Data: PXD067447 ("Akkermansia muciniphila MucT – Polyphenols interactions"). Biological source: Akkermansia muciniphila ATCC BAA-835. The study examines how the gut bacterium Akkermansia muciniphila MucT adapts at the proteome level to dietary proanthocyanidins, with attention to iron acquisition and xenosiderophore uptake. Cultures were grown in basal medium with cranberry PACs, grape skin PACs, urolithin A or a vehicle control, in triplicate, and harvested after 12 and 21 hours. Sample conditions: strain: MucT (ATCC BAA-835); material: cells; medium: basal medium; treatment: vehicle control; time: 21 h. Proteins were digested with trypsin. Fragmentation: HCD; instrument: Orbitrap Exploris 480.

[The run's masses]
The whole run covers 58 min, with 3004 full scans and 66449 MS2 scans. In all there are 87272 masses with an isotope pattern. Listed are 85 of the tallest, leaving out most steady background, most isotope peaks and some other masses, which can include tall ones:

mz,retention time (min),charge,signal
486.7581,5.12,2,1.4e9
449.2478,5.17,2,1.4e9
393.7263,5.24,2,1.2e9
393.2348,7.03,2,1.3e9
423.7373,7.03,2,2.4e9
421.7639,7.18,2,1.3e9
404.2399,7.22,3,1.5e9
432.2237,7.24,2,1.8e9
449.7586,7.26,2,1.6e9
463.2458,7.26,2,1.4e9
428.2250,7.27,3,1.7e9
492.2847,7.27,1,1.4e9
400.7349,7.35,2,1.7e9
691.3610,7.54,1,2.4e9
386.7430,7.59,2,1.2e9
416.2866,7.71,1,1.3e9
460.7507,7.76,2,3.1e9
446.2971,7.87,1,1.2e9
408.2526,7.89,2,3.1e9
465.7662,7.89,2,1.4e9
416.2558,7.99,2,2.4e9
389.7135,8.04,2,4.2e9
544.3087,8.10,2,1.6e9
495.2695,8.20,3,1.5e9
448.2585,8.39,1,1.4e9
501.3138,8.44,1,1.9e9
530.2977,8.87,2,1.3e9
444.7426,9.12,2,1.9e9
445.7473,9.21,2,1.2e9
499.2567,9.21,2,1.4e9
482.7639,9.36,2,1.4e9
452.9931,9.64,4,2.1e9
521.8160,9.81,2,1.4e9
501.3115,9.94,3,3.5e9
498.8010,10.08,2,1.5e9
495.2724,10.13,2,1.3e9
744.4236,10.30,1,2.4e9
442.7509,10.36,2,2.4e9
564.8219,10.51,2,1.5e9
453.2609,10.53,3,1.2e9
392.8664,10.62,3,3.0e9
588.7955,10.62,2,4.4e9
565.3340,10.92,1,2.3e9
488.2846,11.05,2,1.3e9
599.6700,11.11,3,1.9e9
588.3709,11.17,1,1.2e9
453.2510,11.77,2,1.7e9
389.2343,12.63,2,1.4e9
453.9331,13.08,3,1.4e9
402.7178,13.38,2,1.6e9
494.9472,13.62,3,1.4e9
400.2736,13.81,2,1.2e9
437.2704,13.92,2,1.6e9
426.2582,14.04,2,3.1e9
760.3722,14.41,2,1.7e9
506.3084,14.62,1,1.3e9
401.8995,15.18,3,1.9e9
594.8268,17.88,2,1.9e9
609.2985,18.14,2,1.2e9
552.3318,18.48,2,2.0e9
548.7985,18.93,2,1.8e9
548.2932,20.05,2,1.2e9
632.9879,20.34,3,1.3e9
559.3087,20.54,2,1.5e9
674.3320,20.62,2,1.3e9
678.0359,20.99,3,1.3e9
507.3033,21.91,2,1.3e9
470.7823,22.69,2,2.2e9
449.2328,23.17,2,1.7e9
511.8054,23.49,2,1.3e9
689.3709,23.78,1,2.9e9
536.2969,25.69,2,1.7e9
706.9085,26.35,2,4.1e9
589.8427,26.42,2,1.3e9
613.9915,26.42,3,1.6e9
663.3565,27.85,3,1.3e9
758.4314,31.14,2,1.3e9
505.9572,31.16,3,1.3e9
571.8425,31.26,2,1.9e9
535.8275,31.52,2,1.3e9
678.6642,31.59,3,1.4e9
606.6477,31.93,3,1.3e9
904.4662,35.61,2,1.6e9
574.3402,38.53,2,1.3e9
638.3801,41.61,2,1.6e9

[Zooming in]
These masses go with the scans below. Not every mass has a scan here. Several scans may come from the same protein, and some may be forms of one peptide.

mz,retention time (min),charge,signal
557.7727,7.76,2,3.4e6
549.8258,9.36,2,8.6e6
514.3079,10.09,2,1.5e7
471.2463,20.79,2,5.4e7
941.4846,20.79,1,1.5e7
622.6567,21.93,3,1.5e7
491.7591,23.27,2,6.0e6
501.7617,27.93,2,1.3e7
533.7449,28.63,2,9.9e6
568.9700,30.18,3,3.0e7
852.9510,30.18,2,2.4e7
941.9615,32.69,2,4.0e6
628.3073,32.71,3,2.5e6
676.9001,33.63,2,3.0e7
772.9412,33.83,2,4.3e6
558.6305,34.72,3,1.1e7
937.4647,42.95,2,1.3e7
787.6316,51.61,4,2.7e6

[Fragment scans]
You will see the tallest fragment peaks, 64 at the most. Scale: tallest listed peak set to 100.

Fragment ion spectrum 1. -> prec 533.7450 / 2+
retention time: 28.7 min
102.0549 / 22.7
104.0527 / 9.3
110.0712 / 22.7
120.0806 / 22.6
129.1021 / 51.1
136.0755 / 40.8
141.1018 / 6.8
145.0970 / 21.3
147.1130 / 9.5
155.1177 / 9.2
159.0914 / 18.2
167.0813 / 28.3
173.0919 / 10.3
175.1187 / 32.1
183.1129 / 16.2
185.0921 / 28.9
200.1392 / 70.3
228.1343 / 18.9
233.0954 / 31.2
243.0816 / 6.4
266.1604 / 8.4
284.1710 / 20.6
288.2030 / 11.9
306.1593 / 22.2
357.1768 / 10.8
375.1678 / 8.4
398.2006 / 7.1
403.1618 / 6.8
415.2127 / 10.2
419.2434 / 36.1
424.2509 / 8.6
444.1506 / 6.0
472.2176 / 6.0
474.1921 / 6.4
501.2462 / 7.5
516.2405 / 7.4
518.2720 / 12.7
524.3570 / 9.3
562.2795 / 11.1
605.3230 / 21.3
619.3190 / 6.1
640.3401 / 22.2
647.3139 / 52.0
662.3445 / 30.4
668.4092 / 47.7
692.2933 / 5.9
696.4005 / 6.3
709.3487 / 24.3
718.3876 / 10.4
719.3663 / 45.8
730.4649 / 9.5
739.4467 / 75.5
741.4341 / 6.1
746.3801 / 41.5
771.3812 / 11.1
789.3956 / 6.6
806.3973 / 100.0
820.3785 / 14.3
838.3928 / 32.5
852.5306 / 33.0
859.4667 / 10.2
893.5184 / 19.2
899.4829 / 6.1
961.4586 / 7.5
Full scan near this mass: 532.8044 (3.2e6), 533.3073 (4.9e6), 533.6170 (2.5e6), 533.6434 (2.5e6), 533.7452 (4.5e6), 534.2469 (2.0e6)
Interpretation: EMSGGWIMR, 0.99
From: ABC transporter related (Amuc_0996, B2UQT9)
What each peak is:
* 175.1187 = y1
* 306.1593 = y2
* 419.2434 = y3
* 605.3230 = y4
* 662.3445 = y5
* 719.3663 = y6
* 806.3973 = y7
* 243.0816 = b2-H2O
* 444.1506 = b5-H2O
* 102.0549 = a1
* 233.0954 = a2
* 104.0527 = immonium M
* 159.0914 = immonium W
Further peaks fit a co-eluting peptide: NLEFFMHK, charge 2, m/z 533.26; its peaks: y1 147.1130, b2 228.1343, y2 284.1710, b3 357.1768, y3 415.2127, y4 562.2795, y5 709.3487, y6 838.3928

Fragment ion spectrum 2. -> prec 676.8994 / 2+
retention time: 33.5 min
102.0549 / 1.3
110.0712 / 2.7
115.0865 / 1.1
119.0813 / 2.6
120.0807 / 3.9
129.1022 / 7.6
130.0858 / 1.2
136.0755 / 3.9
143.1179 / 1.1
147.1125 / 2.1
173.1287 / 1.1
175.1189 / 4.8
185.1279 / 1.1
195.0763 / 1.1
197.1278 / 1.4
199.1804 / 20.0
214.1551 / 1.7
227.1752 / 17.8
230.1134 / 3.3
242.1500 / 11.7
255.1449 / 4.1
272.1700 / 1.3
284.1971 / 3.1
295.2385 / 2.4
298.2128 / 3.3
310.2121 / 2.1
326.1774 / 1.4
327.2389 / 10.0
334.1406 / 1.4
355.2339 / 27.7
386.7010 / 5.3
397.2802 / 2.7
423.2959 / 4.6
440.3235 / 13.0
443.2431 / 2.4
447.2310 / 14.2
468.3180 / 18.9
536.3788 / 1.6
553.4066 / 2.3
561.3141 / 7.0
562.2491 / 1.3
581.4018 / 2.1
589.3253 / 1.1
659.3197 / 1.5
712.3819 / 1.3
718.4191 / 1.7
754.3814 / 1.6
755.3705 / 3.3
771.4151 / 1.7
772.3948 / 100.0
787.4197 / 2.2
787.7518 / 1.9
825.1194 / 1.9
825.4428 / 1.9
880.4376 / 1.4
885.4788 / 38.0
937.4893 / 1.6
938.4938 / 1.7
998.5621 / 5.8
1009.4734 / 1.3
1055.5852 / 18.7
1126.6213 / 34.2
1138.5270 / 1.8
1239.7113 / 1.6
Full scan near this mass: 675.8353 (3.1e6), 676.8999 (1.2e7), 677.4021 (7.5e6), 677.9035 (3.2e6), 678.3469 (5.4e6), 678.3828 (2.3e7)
Interpretation: ILAGIIPIDSGQR, 0.99
From: ABC transporter related (Amuc_0996, B2UQT9)
What each peak is:
* 175.1189 = y1
* 447.2310 = y4
* 772.3948 = y7
* 386.7010 = y7++
* 885.4788 = y8
* 443.2431 = y8++
* 998.5621 = y9
* 1055.5852 = y10
* 1126.6213 = y11
* 1239.7113 = y12
* 227.1752 = b2
* 298.2128 = b3
* 355.2339 = b4
* 468.3180 = b5
* 581.4018 = b6
* 754.3814 = y7-H2O
* 755.3705 = y7-NH3
* 199.1804 = a2
* 327.2389 = a4
* 440.3235 = a5
* 553.4066 = a6
* 185.1279 = int. LA
* 242.1500 = int. LAG
* 284.1971 = int. GII

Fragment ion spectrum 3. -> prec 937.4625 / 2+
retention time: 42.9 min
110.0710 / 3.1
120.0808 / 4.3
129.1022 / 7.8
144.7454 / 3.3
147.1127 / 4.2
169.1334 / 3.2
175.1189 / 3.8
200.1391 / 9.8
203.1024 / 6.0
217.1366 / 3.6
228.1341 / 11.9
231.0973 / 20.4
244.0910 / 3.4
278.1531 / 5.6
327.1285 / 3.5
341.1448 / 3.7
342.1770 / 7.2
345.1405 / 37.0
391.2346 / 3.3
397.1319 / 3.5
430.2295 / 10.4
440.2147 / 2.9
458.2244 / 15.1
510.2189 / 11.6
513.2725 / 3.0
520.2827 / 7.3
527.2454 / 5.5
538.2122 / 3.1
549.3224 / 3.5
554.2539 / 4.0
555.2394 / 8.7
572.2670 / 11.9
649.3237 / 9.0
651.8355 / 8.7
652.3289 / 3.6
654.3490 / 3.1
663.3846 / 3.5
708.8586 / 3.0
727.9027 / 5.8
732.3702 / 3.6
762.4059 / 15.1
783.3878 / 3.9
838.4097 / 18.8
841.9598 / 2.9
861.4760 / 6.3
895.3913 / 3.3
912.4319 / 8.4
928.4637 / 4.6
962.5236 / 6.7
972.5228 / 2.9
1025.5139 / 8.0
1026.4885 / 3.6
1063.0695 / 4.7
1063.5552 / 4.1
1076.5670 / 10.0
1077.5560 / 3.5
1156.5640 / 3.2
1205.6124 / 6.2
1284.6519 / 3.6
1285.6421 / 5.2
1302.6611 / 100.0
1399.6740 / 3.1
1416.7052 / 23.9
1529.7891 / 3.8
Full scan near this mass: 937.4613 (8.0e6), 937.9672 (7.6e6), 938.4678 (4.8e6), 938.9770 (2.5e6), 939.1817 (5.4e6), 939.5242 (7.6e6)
Interpretation: TENLNPENTVLEEIMK, 0.99
From: ABC transporter related (Amuc_0996, B2UQT9)
What each peak is:
* 147.1127 = y1
* 278.1531 = y2
* 391.2346 = y3
* 520.2827 = y4
* 649.3237 = y5
* 762.4059 = y6
* 861.4760 = y7
* 962.5236 = y8
* 1076.5670 = y9
* 1205.6124 = y10
* 1302.6611 = y11
* 651.8355 = y11++
* 1416.7052 = y12
* 708.8586 = y12++
* 1529.7891 = y13
* 231.0973 = b2
* 345.1405 = b3
* 458.2244 = b4
* 572.2670 = b5
* 129.1022 = y1-H2O
* 1284.6519 = y11-H2O
* 1285.6421 = y11-NH3
* 1399.6740 = y12-NH3
* 327.1285 = b3-H2O
* 440.2147 = b4-H2O
* 554.2539 = b5-H2O
* 555.2394 = b5-NH3
* 203.1024 = a2
* 430.2295 = a4
* 928.4637 = prec-H2O++
* 200.1391 = int. NL-CO
* 228.1341 = int. NL
* 244.0910 = int. EN
* 341.1448 = int. NPE
* 342.1770 = int. NLN
* 654.3490 = int. PENTVL

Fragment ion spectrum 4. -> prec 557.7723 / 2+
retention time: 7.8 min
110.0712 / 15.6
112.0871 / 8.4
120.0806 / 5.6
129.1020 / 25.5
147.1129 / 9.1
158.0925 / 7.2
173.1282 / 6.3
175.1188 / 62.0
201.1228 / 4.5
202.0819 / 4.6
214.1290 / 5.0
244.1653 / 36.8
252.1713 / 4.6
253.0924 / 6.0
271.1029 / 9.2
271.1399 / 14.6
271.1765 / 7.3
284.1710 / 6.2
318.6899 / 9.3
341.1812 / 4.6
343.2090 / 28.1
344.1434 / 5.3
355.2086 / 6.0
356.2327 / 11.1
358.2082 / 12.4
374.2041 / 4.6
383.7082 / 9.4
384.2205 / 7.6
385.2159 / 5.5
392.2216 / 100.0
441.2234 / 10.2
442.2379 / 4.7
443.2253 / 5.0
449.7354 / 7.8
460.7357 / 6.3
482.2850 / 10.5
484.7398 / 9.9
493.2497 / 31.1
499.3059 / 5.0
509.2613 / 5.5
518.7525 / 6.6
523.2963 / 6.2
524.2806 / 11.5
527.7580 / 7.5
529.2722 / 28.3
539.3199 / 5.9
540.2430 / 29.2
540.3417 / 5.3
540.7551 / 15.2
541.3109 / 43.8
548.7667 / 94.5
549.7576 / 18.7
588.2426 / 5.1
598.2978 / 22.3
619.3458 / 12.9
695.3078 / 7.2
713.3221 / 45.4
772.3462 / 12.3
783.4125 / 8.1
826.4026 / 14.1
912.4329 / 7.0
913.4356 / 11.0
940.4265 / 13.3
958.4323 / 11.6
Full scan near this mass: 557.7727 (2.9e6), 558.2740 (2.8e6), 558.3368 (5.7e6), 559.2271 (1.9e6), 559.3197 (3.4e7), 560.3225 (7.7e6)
Interpretation: ESDFHRPAR, 0.99
From: ABC transporter related (Amuc_0996, B2UQT9)
What each peak is:
* 175.1188 = y1
* 343.2090 = y3
* 499.3059 = y4
* 318.6899 = y5++
* 392.2216 = y6++
* 449.7354 = y7++
* 493.2497 = y8++
* 940.4265 = b8
* 158.0925 = y1-NH3
* 482.2850 = y4-NH3
* 619.3458 = y5-NH3
* 383.7082 = y6-NH3++
* 441.2234 = y7-NH3++
* 484.7398 = y8-NH3++
* 912.4329 = a8
* 548.7667 = prec-H2O++
* 110.0712 = immonium H
* 112.0871 = immonium R-NH3
* 120.0806 = immonium F

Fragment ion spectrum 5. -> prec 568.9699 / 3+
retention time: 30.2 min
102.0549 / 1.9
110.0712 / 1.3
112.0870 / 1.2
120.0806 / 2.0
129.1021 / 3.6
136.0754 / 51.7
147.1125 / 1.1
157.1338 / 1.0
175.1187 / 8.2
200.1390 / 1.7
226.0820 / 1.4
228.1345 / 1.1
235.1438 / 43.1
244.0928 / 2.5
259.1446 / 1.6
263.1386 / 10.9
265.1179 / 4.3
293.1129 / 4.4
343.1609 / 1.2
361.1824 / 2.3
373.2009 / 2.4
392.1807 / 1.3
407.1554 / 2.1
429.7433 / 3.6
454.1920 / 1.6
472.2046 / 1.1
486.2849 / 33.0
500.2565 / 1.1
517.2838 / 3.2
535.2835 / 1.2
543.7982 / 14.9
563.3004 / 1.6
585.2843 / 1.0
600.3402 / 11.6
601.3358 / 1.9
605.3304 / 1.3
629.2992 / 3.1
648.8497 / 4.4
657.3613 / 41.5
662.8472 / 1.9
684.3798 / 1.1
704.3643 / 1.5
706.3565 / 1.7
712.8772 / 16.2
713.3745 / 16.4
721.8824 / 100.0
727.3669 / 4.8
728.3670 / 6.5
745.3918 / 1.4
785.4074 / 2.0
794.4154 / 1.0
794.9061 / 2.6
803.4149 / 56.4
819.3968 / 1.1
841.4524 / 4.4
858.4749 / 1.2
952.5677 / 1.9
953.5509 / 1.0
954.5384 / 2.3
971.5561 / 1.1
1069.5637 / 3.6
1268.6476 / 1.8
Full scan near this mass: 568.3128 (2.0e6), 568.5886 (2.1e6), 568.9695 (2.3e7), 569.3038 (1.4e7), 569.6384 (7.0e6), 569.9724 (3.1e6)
Interpretation: VYENLDLLVERGER, 0.99
From: ABC transporter related (Amuc_0996, B2UQT9)
What each peak is:
* 175.1187 = y1
* 361.1824 = y3
* 517.2838 = y4
* 259.1446 = y4++
* 745.3918 = y6
* 373.2009 = y6++
* 858.4749 = y7
* 429.7433 = y7++
* 971.5561 = y8
* 486.2849 = y8++
* 543.7982 = y9++
* 600.3402 = y10++
* 657.3613 = y11++
* 721.8824 = y12++
* 803.4149 = y13++
* 263.1386 = b2
* 392.1807 = b3
* 500.2565 = y4-NH3
* 629.2992 = y5-NH3
* 728.3670 = y6-NH3
* 841.4524 = y7-NH3
* 953.5509 = y8-H2O
* 954.5384 = y8-NH3
* 1069.5637 = y9-NH3
* 535.2835 = y9-NH3++
* 648.8497 = y11-NH3++
* 712.8772 = y12-H2O++
* 713.3745 = y12-NH3++
* 794.4154 = y13-H2O++
* 794.9061 = y13-NH3++
* 235.1438 = a2
* 200.1390 = int. NL-CO
* 226.0820 = int. EN-H2O
* 228.1345 = int. NL
* 244.0928 = int. EN
* 265.1179 = int. YE-CO
* 293.1129 = int. YE
* 343.1609 = int. NLD
* 407.1554 = int. YEN
* 472.2046 = int. ENLD
* 102.0549 = immonium E
* 112.0870 = immonium R-NH3
* 136.0754 = immonium Y

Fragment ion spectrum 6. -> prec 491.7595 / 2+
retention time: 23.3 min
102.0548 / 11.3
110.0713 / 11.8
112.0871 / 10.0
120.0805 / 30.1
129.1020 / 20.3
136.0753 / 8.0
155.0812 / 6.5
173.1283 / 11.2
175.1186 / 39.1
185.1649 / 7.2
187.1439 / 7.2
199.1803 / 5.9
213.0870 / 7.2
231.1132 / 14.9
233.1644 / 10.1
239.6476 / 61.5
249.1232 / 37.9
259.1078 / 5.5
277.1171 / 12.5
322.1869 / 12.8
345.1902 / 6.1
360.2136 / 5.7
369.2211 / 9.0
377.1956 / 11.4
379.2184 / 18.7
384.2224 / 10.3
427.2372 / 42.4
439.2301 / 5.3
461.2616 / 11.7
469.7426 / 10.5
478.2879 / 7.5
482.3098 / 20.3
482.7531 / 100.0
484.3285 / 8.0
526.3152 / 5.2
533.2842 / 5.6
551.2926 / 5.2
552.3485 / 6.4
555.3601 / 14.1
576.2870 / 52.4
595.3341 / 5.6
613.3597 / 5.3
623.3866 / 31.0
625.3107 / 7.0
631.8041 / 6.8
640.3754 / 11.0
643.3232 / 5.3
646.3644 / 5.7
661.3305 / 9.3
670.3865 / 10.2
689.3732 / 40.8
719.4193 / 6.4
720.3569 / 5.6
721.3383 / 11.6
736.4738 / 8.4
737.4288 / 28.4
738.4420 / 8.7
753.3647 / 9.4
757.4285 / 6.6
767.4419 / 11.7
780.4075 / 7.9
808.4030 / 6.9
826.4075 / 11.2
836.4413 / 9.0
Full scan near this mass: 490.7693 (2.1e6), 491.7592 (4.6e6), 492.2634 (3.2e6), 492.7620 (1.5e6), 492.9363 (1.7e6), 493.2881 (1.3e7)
Interpretation: EFIDRFR, 0.99
From: ABC transporter related (Amuc_0996, B2UQT9)
What each peak is:
* 175.1186 = y1
* 322.1869 = y2
* 478.2879 = y3
* 427.2372 = y6++
* 277.1171 = b2
* 661.3305 = b5
* 808.4030 = b6
* 461.2616 = y3-NH3
* 576.2870 = y4-NH3
* 689.3732 = y5-NH3
* 345.1902 = y5-NH3++
* 836.4413 = y6-NH3
* 259.1078 = b2-H2O
* 643.3232 = b5-H2O
* 102.0548 = a1
* 249.1232 = a2
* 780.4075 = a6
* 482.7531 = prec-H2O++
* 112.0871 = immonium R-NH3
* 120.0805 = immonium F
Further peaks fit a co-eluting peptide: KPVVGAAIPGTPLPR, charge 3, m/z 491.64; its peaks: y4 482.3098, b6 552.3485, b7 623.3866, y6 640.3754, b8 736.4738, y7 737.4288

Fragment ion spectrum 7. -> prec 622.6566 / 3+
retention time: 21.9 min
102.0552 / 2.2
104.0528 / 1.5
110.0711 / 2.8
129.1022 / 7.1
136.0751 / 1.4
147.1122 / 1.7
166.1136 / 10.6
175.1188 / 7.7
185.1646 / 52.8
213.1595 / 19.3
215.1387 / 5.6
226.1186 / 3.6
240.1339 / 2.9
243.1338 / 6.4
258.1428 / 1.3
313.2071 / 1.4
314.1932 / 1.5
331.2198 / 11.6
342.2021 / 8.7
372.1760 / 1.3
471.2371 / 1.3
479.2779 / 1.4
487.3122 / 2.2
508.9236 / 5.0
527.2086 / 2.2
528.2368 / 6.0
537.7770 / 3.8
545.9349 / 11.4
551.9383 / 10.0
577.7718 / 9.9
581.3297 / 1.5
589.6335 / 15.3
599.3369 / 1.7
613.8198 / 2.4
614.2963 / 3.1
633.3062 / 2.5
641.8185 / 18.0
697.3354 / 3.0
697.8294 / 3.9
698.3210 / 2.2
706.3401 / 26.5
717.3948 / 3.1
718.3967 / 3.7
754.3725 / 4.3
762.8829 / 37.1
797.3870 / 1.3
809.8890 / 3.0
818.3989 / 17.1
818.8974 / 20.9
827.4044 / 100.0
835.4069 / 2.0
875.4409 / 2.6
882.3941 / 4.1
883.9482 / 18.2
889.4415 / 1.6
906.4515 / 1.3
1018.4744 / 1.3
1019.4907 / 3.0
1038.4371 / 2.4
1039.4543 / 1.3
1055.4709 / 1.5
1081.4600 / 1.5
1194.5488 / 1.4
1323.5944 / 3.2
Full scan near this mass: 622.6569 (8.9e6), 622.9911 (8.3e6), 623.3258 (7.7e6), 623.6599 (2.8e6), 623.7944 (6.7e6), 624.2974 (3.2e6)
Interpretation: VIELEKVC(+71.04)QSYGDRR, 0.65
From: ABC transporter related (Amuc_0996, B2UQT9), if the peptide is right
What each peak is:
* 175.1188 = y1
* 331.2198 = y2
* 166.1136 = y2++
* 1055.4709 = y8
* 528.2368 = y8++
* 577.7718 = y9++
* 641.8185 = y10++
* 706.3401 = y11++
* 762.8829 = y12++
* 508.9236 = y12+++
* 827.4044 = y13++
* 551.9383 = y13+++
* 883.9482 = y14++
* 589.6335 = y14+++
* 213.1595 = b2
* 342.2021 = b3
* 313.2071 = y2-H2O
* 314.1932 = y2-NH3
* 243.1338 = y4-H2O++
* 1038.4371 = y8-NH3
* 633.3062 = y10-NH3++
* 697.3354 = y11-H2O++
* 697.8294 = y11-NH3++
* 754.3725 = y12-NH3++
* 818.3989 = y13-H2O++
* 818.8974 = y13-NH3++
* 875.4409 = y14-NH3++
* 185.1646 = a2
* 240.1339 = int. EK-H2O
* 258.1428 = int. EK
* 372.1760 = int. ELE
* 102.0552 = immonium E
* 136.0751 = immonium Y

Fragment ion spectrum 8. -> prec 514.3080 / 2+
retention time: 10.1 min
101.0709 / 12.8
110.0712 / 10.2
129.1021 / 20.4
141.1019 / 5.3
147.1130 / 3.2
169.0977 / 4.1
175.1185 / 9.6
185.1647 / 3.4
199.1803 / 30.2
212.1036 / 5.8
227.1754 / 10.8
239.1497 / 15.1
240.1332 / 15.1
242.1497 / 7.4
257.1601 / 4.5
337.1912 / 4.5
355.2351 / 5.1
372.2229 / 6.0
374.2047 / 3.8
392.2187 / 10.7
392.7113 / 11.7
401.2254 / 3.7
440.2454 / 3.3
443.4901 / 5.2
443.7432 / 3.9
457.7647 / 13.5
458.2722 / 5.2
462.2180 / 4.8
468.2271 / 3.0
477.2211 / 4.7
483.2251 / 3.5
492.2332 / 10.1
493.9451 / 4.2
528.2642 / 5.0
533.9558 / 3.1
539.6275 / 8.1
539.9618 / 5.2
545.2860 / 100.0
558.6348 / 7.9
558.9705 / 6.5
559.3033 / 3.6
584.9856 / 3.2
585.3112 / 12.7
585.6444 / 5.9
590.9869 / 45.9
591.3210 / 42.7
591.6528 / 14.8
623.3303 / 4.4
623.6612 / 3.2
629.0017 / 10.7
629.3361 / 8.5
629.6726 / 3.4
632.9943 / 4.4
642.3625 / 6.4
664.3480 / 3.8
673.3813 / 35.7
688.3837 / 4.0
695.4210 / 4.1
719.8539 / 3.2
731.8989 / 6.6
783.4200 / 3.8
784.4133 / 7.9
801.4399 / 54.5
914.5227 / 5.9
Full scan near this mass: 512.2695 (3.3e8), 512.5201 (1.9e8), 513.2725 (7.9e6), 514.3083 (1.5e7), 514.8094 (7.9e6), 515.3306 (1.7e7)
Interpretation: IIQKPVACR, 0.99
From: ABC transporter related (Amuc_0996, B2UQT9)
What each peak is:
* 175.1185 = y1
* 545.2860 = y5
* 673.3813 = y6
* 337.1912 = y6++
* 801.4399 = y7
* 401.2254 = y7++
* 914.5227 = y8
* 457.7647 = y8++
* 227.1754 = b2
* 355.2351 = b3
* 528.2642 = y5-NH3
* 784.4133 = y7-NH3
* 392.7113 = y7-NH3++
* 199.1803 = a2
* 242.1497 = int. IQ
* 257.1601 = int. QK
* 101.0709 = immonium Q

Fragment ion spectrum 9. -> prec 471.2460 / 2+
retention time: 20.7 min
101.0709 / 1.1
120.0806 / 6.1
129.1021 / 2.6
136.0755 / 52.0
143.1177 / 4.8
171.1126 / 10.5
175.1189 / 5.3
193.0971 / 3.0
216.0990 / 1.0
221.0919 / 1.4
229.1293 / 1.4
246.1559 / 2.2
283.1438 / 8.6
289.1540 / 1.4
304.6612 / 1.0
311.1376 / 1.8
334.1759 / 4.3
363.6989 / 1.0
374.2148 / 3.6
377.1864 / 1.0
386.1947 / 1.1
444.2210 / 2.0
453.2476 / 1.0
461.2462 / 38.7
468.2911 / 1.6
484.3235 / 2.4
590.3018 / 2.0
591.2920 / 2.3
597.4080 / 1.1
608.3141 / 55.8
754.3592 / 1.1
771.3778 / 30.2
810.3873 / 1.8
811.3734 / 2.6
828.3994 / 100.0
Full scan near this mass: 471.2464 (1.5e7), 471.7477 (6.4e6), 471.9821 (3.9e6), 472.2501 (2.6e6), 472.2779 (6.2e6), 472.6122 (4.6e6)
Interpretation: IGYFSQAR, 0.99
From: ABC transporter related (Amuc_0996, B2UQT9)
What each peak is:
* 175.1189 = y1
* 246.1559 = y2
* 374.2148 = y3
* 461.2462 = y4
* 608.3141 = y5
* 304.6612 = y5++
* 771.3778 = y6
* 386.1947 = y6++
* 828.3994 = y7
* 171.1126 = b2
* 334.1759 = b3
* 229.1293 = y2-NH3
* 444.2210 = y4-NH3
* 590.3018 = y5-H2O
* 591.2920 = y5-NH3
* 377.1864 = y6-H2O++
* 810.3873 = y7-H2O
* 811.3734 = y7-NH3
* 143.1177 = a2
* 193.0971 = int. GY-CO
* 216.0990 = int. SQ
* 221.0919 = int. GY
* 283.1438 = int. YF-CO
* 311.1376 = int. YF
* 101.0709 = immonium Q
* 120.0806 = immonium F
* 136.0755 = immonium Y

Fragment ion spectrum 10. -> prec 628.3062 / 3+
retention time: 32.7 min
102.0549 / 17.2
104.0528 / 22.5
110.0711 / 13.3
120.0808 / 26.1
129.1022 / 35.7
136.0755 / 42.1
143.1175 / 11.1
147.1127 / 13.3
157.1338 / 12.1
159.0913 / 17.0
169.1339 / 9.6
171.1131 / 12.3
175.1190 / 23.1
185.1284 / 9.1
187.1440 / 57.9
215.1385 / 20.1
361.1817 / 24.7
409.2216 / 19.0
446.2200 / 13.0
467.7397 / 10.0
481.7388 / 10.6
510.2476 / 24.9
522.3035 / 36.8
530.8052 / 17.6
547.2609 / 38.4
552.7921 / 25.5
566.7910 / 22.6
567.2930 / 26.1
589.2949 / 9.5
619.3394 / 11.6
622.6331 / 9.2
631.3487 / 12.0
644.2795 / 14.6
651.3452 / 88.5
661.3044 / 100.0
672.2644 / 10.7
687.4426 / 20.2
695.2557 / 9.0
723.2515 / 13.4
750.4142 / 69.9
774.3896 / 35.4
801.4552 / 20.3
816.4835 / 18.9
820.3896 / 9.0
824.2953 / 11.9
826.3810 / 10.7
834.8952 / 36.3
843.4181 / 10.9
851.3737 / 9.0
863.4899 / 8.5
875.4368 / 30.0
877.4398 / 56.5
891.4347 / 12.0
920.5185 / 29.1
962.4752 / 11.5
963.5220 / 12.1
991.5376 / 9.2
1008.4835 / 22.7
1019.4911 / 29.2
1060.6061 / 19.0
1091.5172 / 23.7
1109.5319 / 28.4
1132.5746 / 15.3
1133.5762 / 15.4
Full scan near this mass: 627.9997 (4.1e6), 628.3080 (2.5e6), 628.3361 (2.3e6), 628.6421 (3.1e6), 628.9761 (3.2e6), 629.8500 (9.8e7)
Interpretation: TLFRETEMTINWGER, 0.90
From: ABC transporter related (Amuc_0996, B2UQT9)
What each peak is:
* 175.1190 = y1
* 361.1817 = y3
* 547.2609 = y4
* 661.3044 = y5
* 774.3896 = y6
* 875.4368 = y7
* 834.8952 = y13++
* 891.4347 = y14++
* 215.1385 = b2
* 877.4398 = b7
* 1008.4835 = b8
* 1109.5319 = b9
* 644.2795 = y5-NH3
* 826.3810 = y13-NH3++
* 1091.5172 = b9-H2O
* 187.1440 = a2
* 622.6331 = prec-NH3+++
* 102.0549 = immonium E
* 104.0528 = immonium M
* 120.0808 = immonium F
* 159.0913 = immonium W

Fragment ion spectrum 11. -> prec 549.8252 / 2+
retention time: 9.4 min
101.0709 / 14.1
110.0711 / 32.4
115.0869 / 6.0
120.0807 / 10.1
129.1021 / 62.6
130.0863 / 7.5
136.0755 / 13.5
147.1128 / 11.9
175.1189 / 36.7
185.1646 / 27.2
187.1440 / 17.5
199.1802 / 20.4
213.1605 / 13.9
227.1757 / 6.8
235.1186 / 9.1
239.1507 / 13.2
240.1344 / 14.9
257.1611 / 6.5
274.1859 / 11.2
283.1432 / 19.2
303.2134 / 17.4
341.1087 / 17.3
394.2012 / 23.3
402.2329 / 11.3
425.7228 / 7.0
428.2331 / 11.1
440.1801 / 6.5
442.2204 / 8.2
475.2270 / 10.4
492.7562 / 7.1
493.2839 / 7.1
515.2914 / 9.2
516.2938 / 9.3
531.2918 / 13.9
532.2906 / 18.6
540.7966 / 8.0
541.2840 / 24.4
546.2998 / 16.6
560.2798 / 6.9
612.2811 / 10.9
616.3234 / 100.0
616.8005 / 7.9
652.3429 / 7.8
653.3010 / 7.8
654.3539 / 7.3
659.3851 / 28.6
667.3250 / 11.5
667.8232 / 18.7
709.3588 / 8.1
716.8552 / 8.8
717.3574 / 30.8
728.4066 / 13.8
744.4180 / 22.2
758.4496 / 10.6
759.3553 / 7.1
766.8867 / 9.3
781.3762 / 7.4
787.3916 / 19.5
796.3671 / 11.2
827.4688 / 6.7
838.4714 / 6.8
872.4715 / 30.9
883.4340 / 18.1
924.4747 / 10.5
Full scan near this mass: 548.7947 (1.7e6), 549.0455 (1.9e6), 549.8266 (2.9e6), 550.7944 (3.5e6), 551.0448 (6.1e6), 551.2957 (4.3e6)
Compared with scan 8, this peptide measures about 71.03 Da heavier. Shared peaks include that scan's b2 and y1. Moved by the same mass, divided by the ion's charge: scan 8's y5 to 616.3234, y6 to 744.4180, y7 to 872.4715, y8++ to 493.2839.
Interpretation: IIQKPVAC(+71.04)R, 0.70
From: ABC transporter related (Amuc_0996, B2UQT9), if the peptide is right
What each peak is:
* 175.1189 = y1
* 616.3234 = y5
* 744.4180 = y6
* 872.4715 = y7
* 493.2839 = y8++
* 227.1757 = b2
* 428.2331 = y7-NH3++
* 199.1802 = a2
* 101.0709 = immonium Q

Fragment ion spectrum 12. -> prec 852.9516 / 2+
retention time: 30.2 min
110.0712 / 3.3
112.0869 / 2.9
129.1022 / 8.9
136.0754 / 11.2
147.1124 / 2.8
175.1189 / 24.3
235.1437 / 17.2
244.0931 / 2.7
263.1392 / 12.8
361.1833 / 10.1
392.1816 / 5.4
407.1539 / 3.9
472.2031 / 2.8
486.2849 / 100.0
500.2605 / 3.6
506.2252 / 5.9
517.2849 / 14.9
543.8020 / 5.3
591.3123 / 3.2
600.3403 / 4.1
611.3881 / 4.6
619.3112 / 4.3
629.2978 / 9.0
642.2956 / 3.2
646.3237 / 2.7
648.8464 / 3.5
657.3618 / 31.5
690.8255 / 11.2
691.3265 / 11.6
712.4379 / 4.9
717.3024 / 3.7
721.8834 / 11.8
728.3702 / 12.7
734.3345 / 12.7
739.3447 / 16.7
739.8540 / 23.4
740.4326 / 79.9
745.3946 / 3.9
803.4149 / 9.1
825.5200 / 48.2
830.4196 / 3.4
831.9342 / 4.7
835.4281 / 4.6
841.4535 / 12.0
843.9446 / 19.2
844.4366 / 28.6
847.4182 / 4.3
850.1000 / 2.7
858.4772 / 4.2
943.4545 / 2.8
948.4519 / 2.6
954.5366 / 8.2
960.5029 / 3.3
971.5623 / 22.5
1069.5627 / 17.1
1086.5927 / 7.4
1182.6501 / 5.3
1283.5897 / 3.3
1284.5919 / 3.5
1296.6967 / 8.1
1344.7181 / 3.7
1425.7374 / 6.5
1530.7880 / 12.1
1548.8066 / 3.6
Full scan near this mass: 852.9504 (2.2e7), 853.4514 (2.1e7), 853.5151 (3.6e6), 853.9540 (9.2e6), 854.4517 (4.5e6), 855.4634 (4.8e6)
The same neutral mass as scan 5, at another charge and at about the same time. The peaks in common include scan 5's y7, y8, y8++, y9++, y10++, y11++, y12++ and y13++.
Interpretation: VYENLDLLVERGER, 0.99
From: ABC transporter related (Amuc_0996, B2UQT9)
What each peak is:
* 175.1189 = y1
* 361.1833 = y3
* 517.2849 = y4
* 646.3237 = y5
* 745.3946 = y6
* 858.4772 = y7
* 971.5623 = y8
* 486.2849 = y8++
* 1086.5927 = y9
* 543.8020 = y9++
* 600.3403 = y10++
* 657.3618 = y11++
* 721.8834 = y12++
* 803.4149 = y13++
* 263.1392 = b2
* 392.1816 = b3
* 506.2252 = b4
* 619.3112 = b5
* 734.3345 = b6
* 847.4182 = b7
* 960.5029 = b8
* 1344.7181 = b11
* 1530.7880 = b13
* 500.2605 = y4-NH3
* 629.2978 = y5-NH3
* 728.3702 = y6-NH3
* 841.4535 = y7-NH3
* 954.5366 = y8-NH3
* 1069.5627 = y9-NH3
* 1182.6501 = y10-NH3
* 1296.6967 = y11-NH3
* 648.8464 = y11-NH3++
* 1425.7374 = y12-NH3
* 717.3024 = b6-NH3
* 235.1437 = a2
* 591.3123 = a5
* 843.9446 = prec-H2O++
* 844.4366 = prec-NH3++
* 244.0931 = int. EN
* 407.1539 = int. YEN
* 472.2031 = int. ENLD
* 112.0869 = immonium R-NH3
* 136.0754 = immonium Y

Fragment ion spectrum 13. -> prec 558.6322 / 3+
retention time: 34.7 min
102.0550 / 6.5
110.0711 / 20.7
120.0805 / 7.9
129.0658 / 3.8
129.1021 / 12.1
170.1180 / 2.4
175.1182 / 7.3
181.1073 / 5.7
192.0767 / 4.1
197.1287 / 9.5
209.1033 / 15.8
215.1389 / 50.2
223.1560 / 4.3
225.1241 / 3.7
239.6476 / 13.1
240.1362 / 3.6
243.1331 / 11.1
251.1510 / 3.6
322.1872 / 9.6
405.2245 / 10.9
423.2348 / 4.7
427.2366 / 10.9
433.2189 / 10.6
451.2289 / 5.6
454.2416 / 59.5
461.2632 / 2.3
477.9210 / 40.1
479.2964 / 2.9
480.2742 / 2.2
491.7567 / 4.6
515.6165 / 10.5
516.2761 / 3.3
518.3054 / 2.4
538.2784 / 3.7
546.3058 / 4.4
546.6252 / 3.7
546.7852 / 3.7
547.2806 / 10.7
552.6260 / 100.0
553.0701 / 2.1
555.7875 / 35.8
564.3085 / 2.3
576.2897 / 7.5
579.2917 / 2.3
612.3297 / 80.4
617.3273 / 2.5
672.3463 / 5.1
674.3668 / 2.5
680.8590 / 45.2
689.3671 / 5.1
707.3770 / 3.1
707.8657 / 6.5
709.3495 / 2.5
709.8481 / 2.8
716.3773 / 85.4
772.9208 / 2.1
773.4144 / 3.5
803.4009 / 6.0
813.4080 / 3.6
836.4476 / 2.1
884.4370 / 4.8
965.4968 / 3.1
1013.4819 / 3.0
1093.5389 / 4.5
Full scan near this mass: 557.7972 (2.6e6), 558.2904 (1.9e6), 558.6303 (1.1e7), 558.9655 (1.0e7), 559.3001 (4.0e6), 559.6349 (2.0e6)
Against scan 6, this peptide measures about 691.37 Da heavier. The peaks in common include that scan's y1, y2 and y6++.
Interpretation: EIAHIQEFIDRFR, 0.99
From: ABC transporter related (Amuc_0996, B2UQT9)
What each peak is:
* 175.1182 = y1
* 322.1872 = y2
* 239.6476 = y3++
* 427.2366 = y6++
* 491.7567 = y7++
* 555.7875 = y8++
* 612.3297 = y9++
* 680.8590 = y10++
* 454.2416 = y10+++
* 716.3773 = y11++
* 477.9210 = y11+++
* 772.9208 = y12++
* 515.6165 = y12+++
* 243.1331 = b2
* 451.2289 = b4
* 564.3085 = b5
* 461.2632 = y3-NH3
* 576.2897 = y4-NH3
* 689.3671 = y5-NH3
* 836.4476 = y6-NH3
* 1093.5389 = y8-NH3
* 546.7852 = y8-H2O++
* 672.3463 = y10-NH3++
* 707.3770 = y11-H2O++
* 707.8657 = y11-NH3++
* 225.1241 = b2-H2O
* 433.2189 = b4-H2O
* 546.3058 = b5-H2O
* 674.3668 = b6-H2O
* 803.4009 = b7-H2O
* 102.0550 = a1
* 215.1389 = a2
* 423.2348 = a4
* 552.6260 = prec-H2O+++
* 181.1073 = int. AH-CO
* 209.1033 = int. AH
* 223.1560 = int. HI-CO
* 251.1510 = int. HI
* 110.0711 = immonium H
* 120.0805 = immonium F

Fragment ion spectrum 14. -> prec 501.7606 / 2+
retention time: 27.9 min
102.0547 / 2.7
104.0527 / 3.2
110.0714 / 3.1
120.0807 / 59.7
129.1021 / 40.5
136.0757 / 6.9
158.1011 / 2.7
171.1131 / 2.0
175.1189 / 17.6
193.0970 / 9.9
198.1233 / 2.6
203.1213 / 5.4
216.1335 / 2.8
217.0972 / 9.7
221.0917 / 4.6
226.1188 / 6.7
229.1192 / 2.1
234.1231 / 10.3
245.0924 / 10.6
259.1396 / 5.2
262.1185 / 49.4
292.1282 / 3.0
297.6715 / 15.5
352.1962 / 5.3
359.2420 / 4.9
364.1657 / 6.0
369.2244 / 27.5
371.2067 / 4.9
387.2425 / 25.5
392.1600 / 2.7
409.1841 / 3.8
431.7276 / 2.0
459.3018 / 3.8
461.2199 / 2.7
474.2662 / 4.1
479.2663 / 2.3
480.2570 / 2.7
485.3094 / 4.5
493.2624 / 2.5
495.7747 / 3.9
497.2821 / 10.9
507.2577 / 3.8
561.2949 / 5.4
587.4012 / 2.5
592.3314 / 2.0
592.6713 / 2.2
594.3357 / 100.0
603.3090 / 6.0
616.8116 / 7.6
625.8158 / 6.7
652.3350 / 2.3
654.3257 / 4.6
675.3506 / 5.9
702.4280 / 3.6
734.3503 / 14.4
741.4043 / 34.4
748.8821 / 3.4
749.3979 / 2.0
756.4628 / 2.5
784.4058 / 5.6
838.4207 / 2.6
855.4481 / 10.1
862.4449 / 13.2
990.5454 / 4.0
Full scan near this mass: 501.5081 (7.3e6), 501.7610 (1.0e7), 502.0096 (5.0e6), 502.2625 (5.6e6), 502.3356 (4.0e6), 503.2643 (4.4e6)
Interpretation: FNFPQPPR, 0.99
From: ABC transporter related (Amuc_0996, B2UQT9)
What each peak is:
* 175.1189 = y1
* 369.2244 = y3
* 497.2821 = y4
* 594.3357 = y5
* 297.6715 = y5++
* 741.4043 = y6
* 371.2067 = y6++
* 855.4481 = y7
* 262.1185 = b2
* 409.1841 = b3
* 352.1962 = y3-NH3
* 480.2570 = y4-NH3
* 838.4207 = y7-NH3
* 245.0924 = b2-NH3
* 392.1600 = b3-NH3
* 234.1231 = a2
* 198.1233 = int. PQ-CO
* 226.1188 = int. PQ
* 120.0807 = immonium F

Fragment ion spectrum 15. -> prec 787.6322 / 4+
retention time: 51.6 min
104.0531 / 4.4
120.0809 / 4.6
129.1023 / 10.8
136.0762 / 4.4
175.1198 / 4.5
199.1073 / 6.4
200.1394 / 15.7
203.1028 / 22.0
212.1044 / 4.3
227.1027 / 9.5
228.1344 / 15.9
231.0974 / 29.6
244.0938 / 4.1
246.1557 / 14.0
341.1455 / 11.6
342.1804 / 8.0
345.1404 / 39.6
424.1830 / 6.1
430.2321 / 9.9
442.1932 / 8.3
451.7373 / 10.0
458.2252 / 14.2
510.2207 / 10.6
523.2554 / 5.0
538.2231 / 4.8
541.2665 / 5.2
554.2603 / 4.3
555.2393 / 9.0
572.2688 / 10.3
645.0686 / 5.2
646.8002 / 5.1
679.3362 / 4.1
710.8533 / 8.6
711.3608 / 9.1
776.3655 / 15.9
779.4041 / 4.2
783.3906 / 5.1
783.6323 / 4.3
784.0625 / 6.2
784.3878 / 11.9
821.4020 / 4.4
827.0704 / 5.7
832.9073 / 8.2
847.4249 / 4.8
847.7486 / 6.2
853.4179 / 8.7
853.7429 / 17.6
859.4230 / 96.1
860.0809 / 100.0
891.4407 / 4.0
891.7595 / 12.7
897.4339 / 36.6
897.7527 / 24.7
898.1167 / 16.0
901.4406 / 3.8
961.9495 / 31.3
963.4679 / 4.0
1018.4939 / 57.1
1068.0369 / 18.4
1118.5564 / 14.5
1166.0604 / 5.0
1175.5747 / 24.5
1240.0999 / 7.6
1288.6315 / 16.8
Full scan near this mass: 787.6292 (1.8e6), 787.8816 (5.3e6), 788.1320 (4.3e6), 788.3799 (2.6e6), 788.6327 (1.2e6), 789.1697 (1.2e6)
Compared with scan 3, the neutral mass is about 1273.59 Da heavier. Recurring here: scan 3's b2, b3, b4 and b5. Moved by the same mass, divided by the ion's charge: scan 3's y11++ to 1288.6315 (y22++ here).
Interpretation: TENLNPENTVLEEIMKCSAEIREEEAR, 0.99
From: ABC transporter related (Amuc_0996, B2UQT9)
What each peak is:
* 175.1198 = y1
* 246.1557 = y2
* 451.7373 = y7++
* 646.8002 = y11++
* 710.8533 = y12++
* 776.3655 = y13++
* 832.9073 = y14++
* 897.4339 = y15++
* 961.9495 = y16++
* 1018.4939 = y17++
* 679.3362 = y17+++
* 1068.0369 = y18++
* 1118.5564 = y19++
* 1175.5747 = y20++
* 784.0625 = y20+++
* 1240.0999 = y21++
* 827.0704 = y21+++
* 1288.6315 = y22++
* 859.4230 = y22+++
* 231.0974 = b2
* 345.1404 = b3
* 458.2252 = b4
* 572.2688 = b5
* 554.2603 = b5-H2O
* 555.2393 = b5-NH3
* 203.1028 = a2
* 430.2321 = a4
* 199.1073 = int. PE-CO
* 200.1394 = int. NL-CO
* 212.1044 = int. NP
* 227.1027 = int. PE
* 228.1344 = int. NL
* 244.0938 = int. EN
* 341.1455 = int. NPE
* 342.1804 = int. NLN
* 442.1932 = int. PENT
* 541.2665 = int. PENTV
* 104.0531 = immonium M
* 711.3608 = y12++ M+1

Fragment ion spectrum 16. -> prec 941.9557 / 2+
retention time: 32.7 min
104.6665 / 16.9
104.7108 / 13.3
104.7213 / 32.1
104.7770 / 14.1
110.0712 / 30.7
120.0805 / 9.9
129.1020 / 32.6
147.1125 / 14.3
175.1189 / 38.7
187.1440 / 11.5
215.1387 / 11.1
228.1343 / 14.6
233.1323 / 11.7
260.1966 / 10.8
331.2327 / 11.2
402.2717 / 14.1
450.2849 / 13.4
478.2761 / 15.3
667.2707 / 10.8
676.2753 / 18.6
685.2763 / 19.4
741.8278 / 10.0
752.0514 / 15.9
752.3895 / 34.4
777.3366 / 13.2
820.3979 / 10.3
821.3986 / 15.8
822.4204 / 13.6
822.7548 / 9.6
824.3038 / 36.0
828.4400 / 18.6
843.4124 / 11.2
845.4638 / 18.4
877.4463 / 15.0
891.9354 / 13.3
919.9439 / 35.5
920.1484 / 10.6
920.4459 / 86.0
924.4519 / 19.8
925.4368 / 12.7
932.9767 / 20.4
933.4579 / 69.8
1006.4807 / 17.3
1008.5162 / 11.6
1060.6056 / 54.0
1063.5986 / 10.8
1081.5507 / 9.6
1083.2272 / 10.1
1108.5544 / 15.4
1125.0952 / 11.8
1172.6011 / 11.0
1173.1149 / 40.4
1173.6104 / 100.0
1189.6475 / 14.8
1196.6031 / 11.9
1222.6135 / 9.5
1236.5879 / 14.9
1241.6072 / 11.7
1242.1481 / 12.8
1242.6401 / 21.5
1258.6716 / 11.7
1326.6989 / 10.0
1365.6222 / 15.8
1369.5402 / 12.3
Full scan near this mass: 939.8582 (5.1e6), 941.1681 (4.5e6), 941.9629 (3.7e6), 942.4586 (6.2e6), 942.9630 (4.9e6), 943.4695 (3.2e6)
The same neutral mass as scan 10, in a different charge state and at about the same time. Shared peaks include that scan's b2, b7 and y1.
Interpretation: TLFRETEMTINWGER, 0.90
From: ABC transporter related (Amuc_0996, B2UQT9)
What each peak is:
* 175.1189 = y1
* 1006.4807 = y8
* 1236.5879 = y10
* 1365.6222 = y11
* 215.1387 = b2
* 877.4463 = b7
* 1222.6135 = b10
* 187.1440 = a2
* 933.4579 = prec-NH3++
* 120.0805 = immonium F

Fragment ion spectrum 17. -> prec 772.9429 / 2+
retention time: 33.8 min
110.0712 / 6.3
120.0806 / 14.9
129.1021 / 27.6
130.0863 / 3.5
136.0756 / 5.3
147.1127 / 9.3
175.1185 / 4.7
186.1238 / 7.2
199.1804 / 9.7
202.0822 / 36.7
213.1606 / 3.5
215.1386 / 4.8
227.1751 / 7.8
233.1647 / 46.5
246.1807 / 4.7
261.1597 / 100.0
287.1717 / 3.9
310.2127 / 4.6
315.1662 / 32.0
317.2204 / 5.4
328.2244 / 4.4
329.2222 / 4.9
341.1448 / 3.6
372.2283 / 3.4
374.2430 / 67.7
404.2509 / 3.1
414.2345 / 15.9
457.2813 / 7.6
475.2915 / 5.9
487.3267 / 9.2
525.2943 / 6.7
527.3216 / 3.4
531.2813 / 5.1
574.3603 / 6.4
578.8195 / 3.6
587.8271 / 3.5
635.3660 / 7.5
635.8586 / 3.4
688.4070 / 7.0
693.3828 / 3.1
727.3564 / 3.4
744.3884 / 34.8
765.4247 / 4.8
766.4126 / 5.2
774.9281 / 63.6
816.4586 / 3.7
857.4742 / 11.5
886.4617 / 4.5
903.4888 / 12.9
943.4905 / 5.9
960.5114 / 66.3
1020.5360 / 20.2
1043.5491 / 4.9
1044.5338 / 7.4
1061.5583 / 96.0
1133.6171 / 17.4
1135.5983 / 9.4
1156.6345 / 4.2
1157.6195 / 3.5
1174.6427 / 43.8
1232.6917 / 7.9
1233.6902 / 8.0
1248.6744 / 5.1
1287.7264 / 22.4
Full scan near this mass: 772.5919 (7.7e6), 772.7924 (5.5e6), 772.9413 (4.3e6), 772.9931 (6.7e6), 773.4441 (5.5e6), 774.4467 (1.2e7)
Interpretation: no confident match

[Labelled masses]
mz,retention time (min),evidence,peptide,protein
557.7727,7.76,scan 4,ESDFHRPAR,ABC transporter related (B2UQT9)
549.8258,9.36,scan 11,IIQKPVAC(+71.04)R (uncertain),"ABC transporter related (B2UQT9), if the peptide is right"
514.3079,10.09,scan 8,IIQKPVACR,ABC transporter related (B2UQT9)
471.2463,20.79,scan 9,IGYFSQAR,ABC transporter related (B2UQT9)
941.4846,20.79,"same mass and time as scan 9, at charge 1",IGYFSQAR,ABC transporter related (B2UQT9)
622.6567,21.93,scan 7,VIELEKVC(+71.04)QSYGDRR (uncertain),"ABC transporter related (B2UQT9), if the peptide is right"
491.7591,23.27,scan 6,EFIDRFR,ABC transporter related (B2UQT9)
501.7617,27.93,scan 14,FNFPQPPR,ABC transporter related (B2UQT9)
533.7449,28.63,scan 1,EMSGGWIMR,ABC transporter related (B2UQT9)
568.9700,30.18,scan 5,VYENLDLLVERGER,ABC transporter related (B2UQT9)
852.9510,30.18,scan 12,VYENLDLLVERGER,ABC transporter related (B2UQT9)
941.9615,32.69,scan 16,TLFRETEMTINWGER,ABC transporter related (B2UQT9)
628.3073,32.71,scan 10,TLFRETEMTINWGER,ABC transporter related (B2UQT9)
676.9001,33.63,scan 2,ILAGIIPIDSGQR,ABC transporter related (B2UQT9)
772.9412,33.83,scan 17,unknown,-
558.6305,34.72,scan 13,EIAHIQEFIDRFR,ABC transporter related (B2UQT9)
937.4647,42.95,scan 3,TENLNPENTVLEEIMK,ABC transporter related (B2UQT9)
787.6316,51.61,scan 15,TENLNPENTVLEEIMKCSAEIREEEAR,ABC transporter related (B2UQT9)

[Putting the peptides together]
- Scans 1, 2, 3, 4, 5, 6, 8, 9, 10, 12, 13, 14, 15 and 16: 12 peptides of ABC transporter related (Amuc_0996, B2UQT9). These scans cover residues 15-29, 143-160, 258-270, 291-299, 304-311, 331-344, 361-373 and 381-415 of its 536 residues. Scans 7 and 11 may belong here too.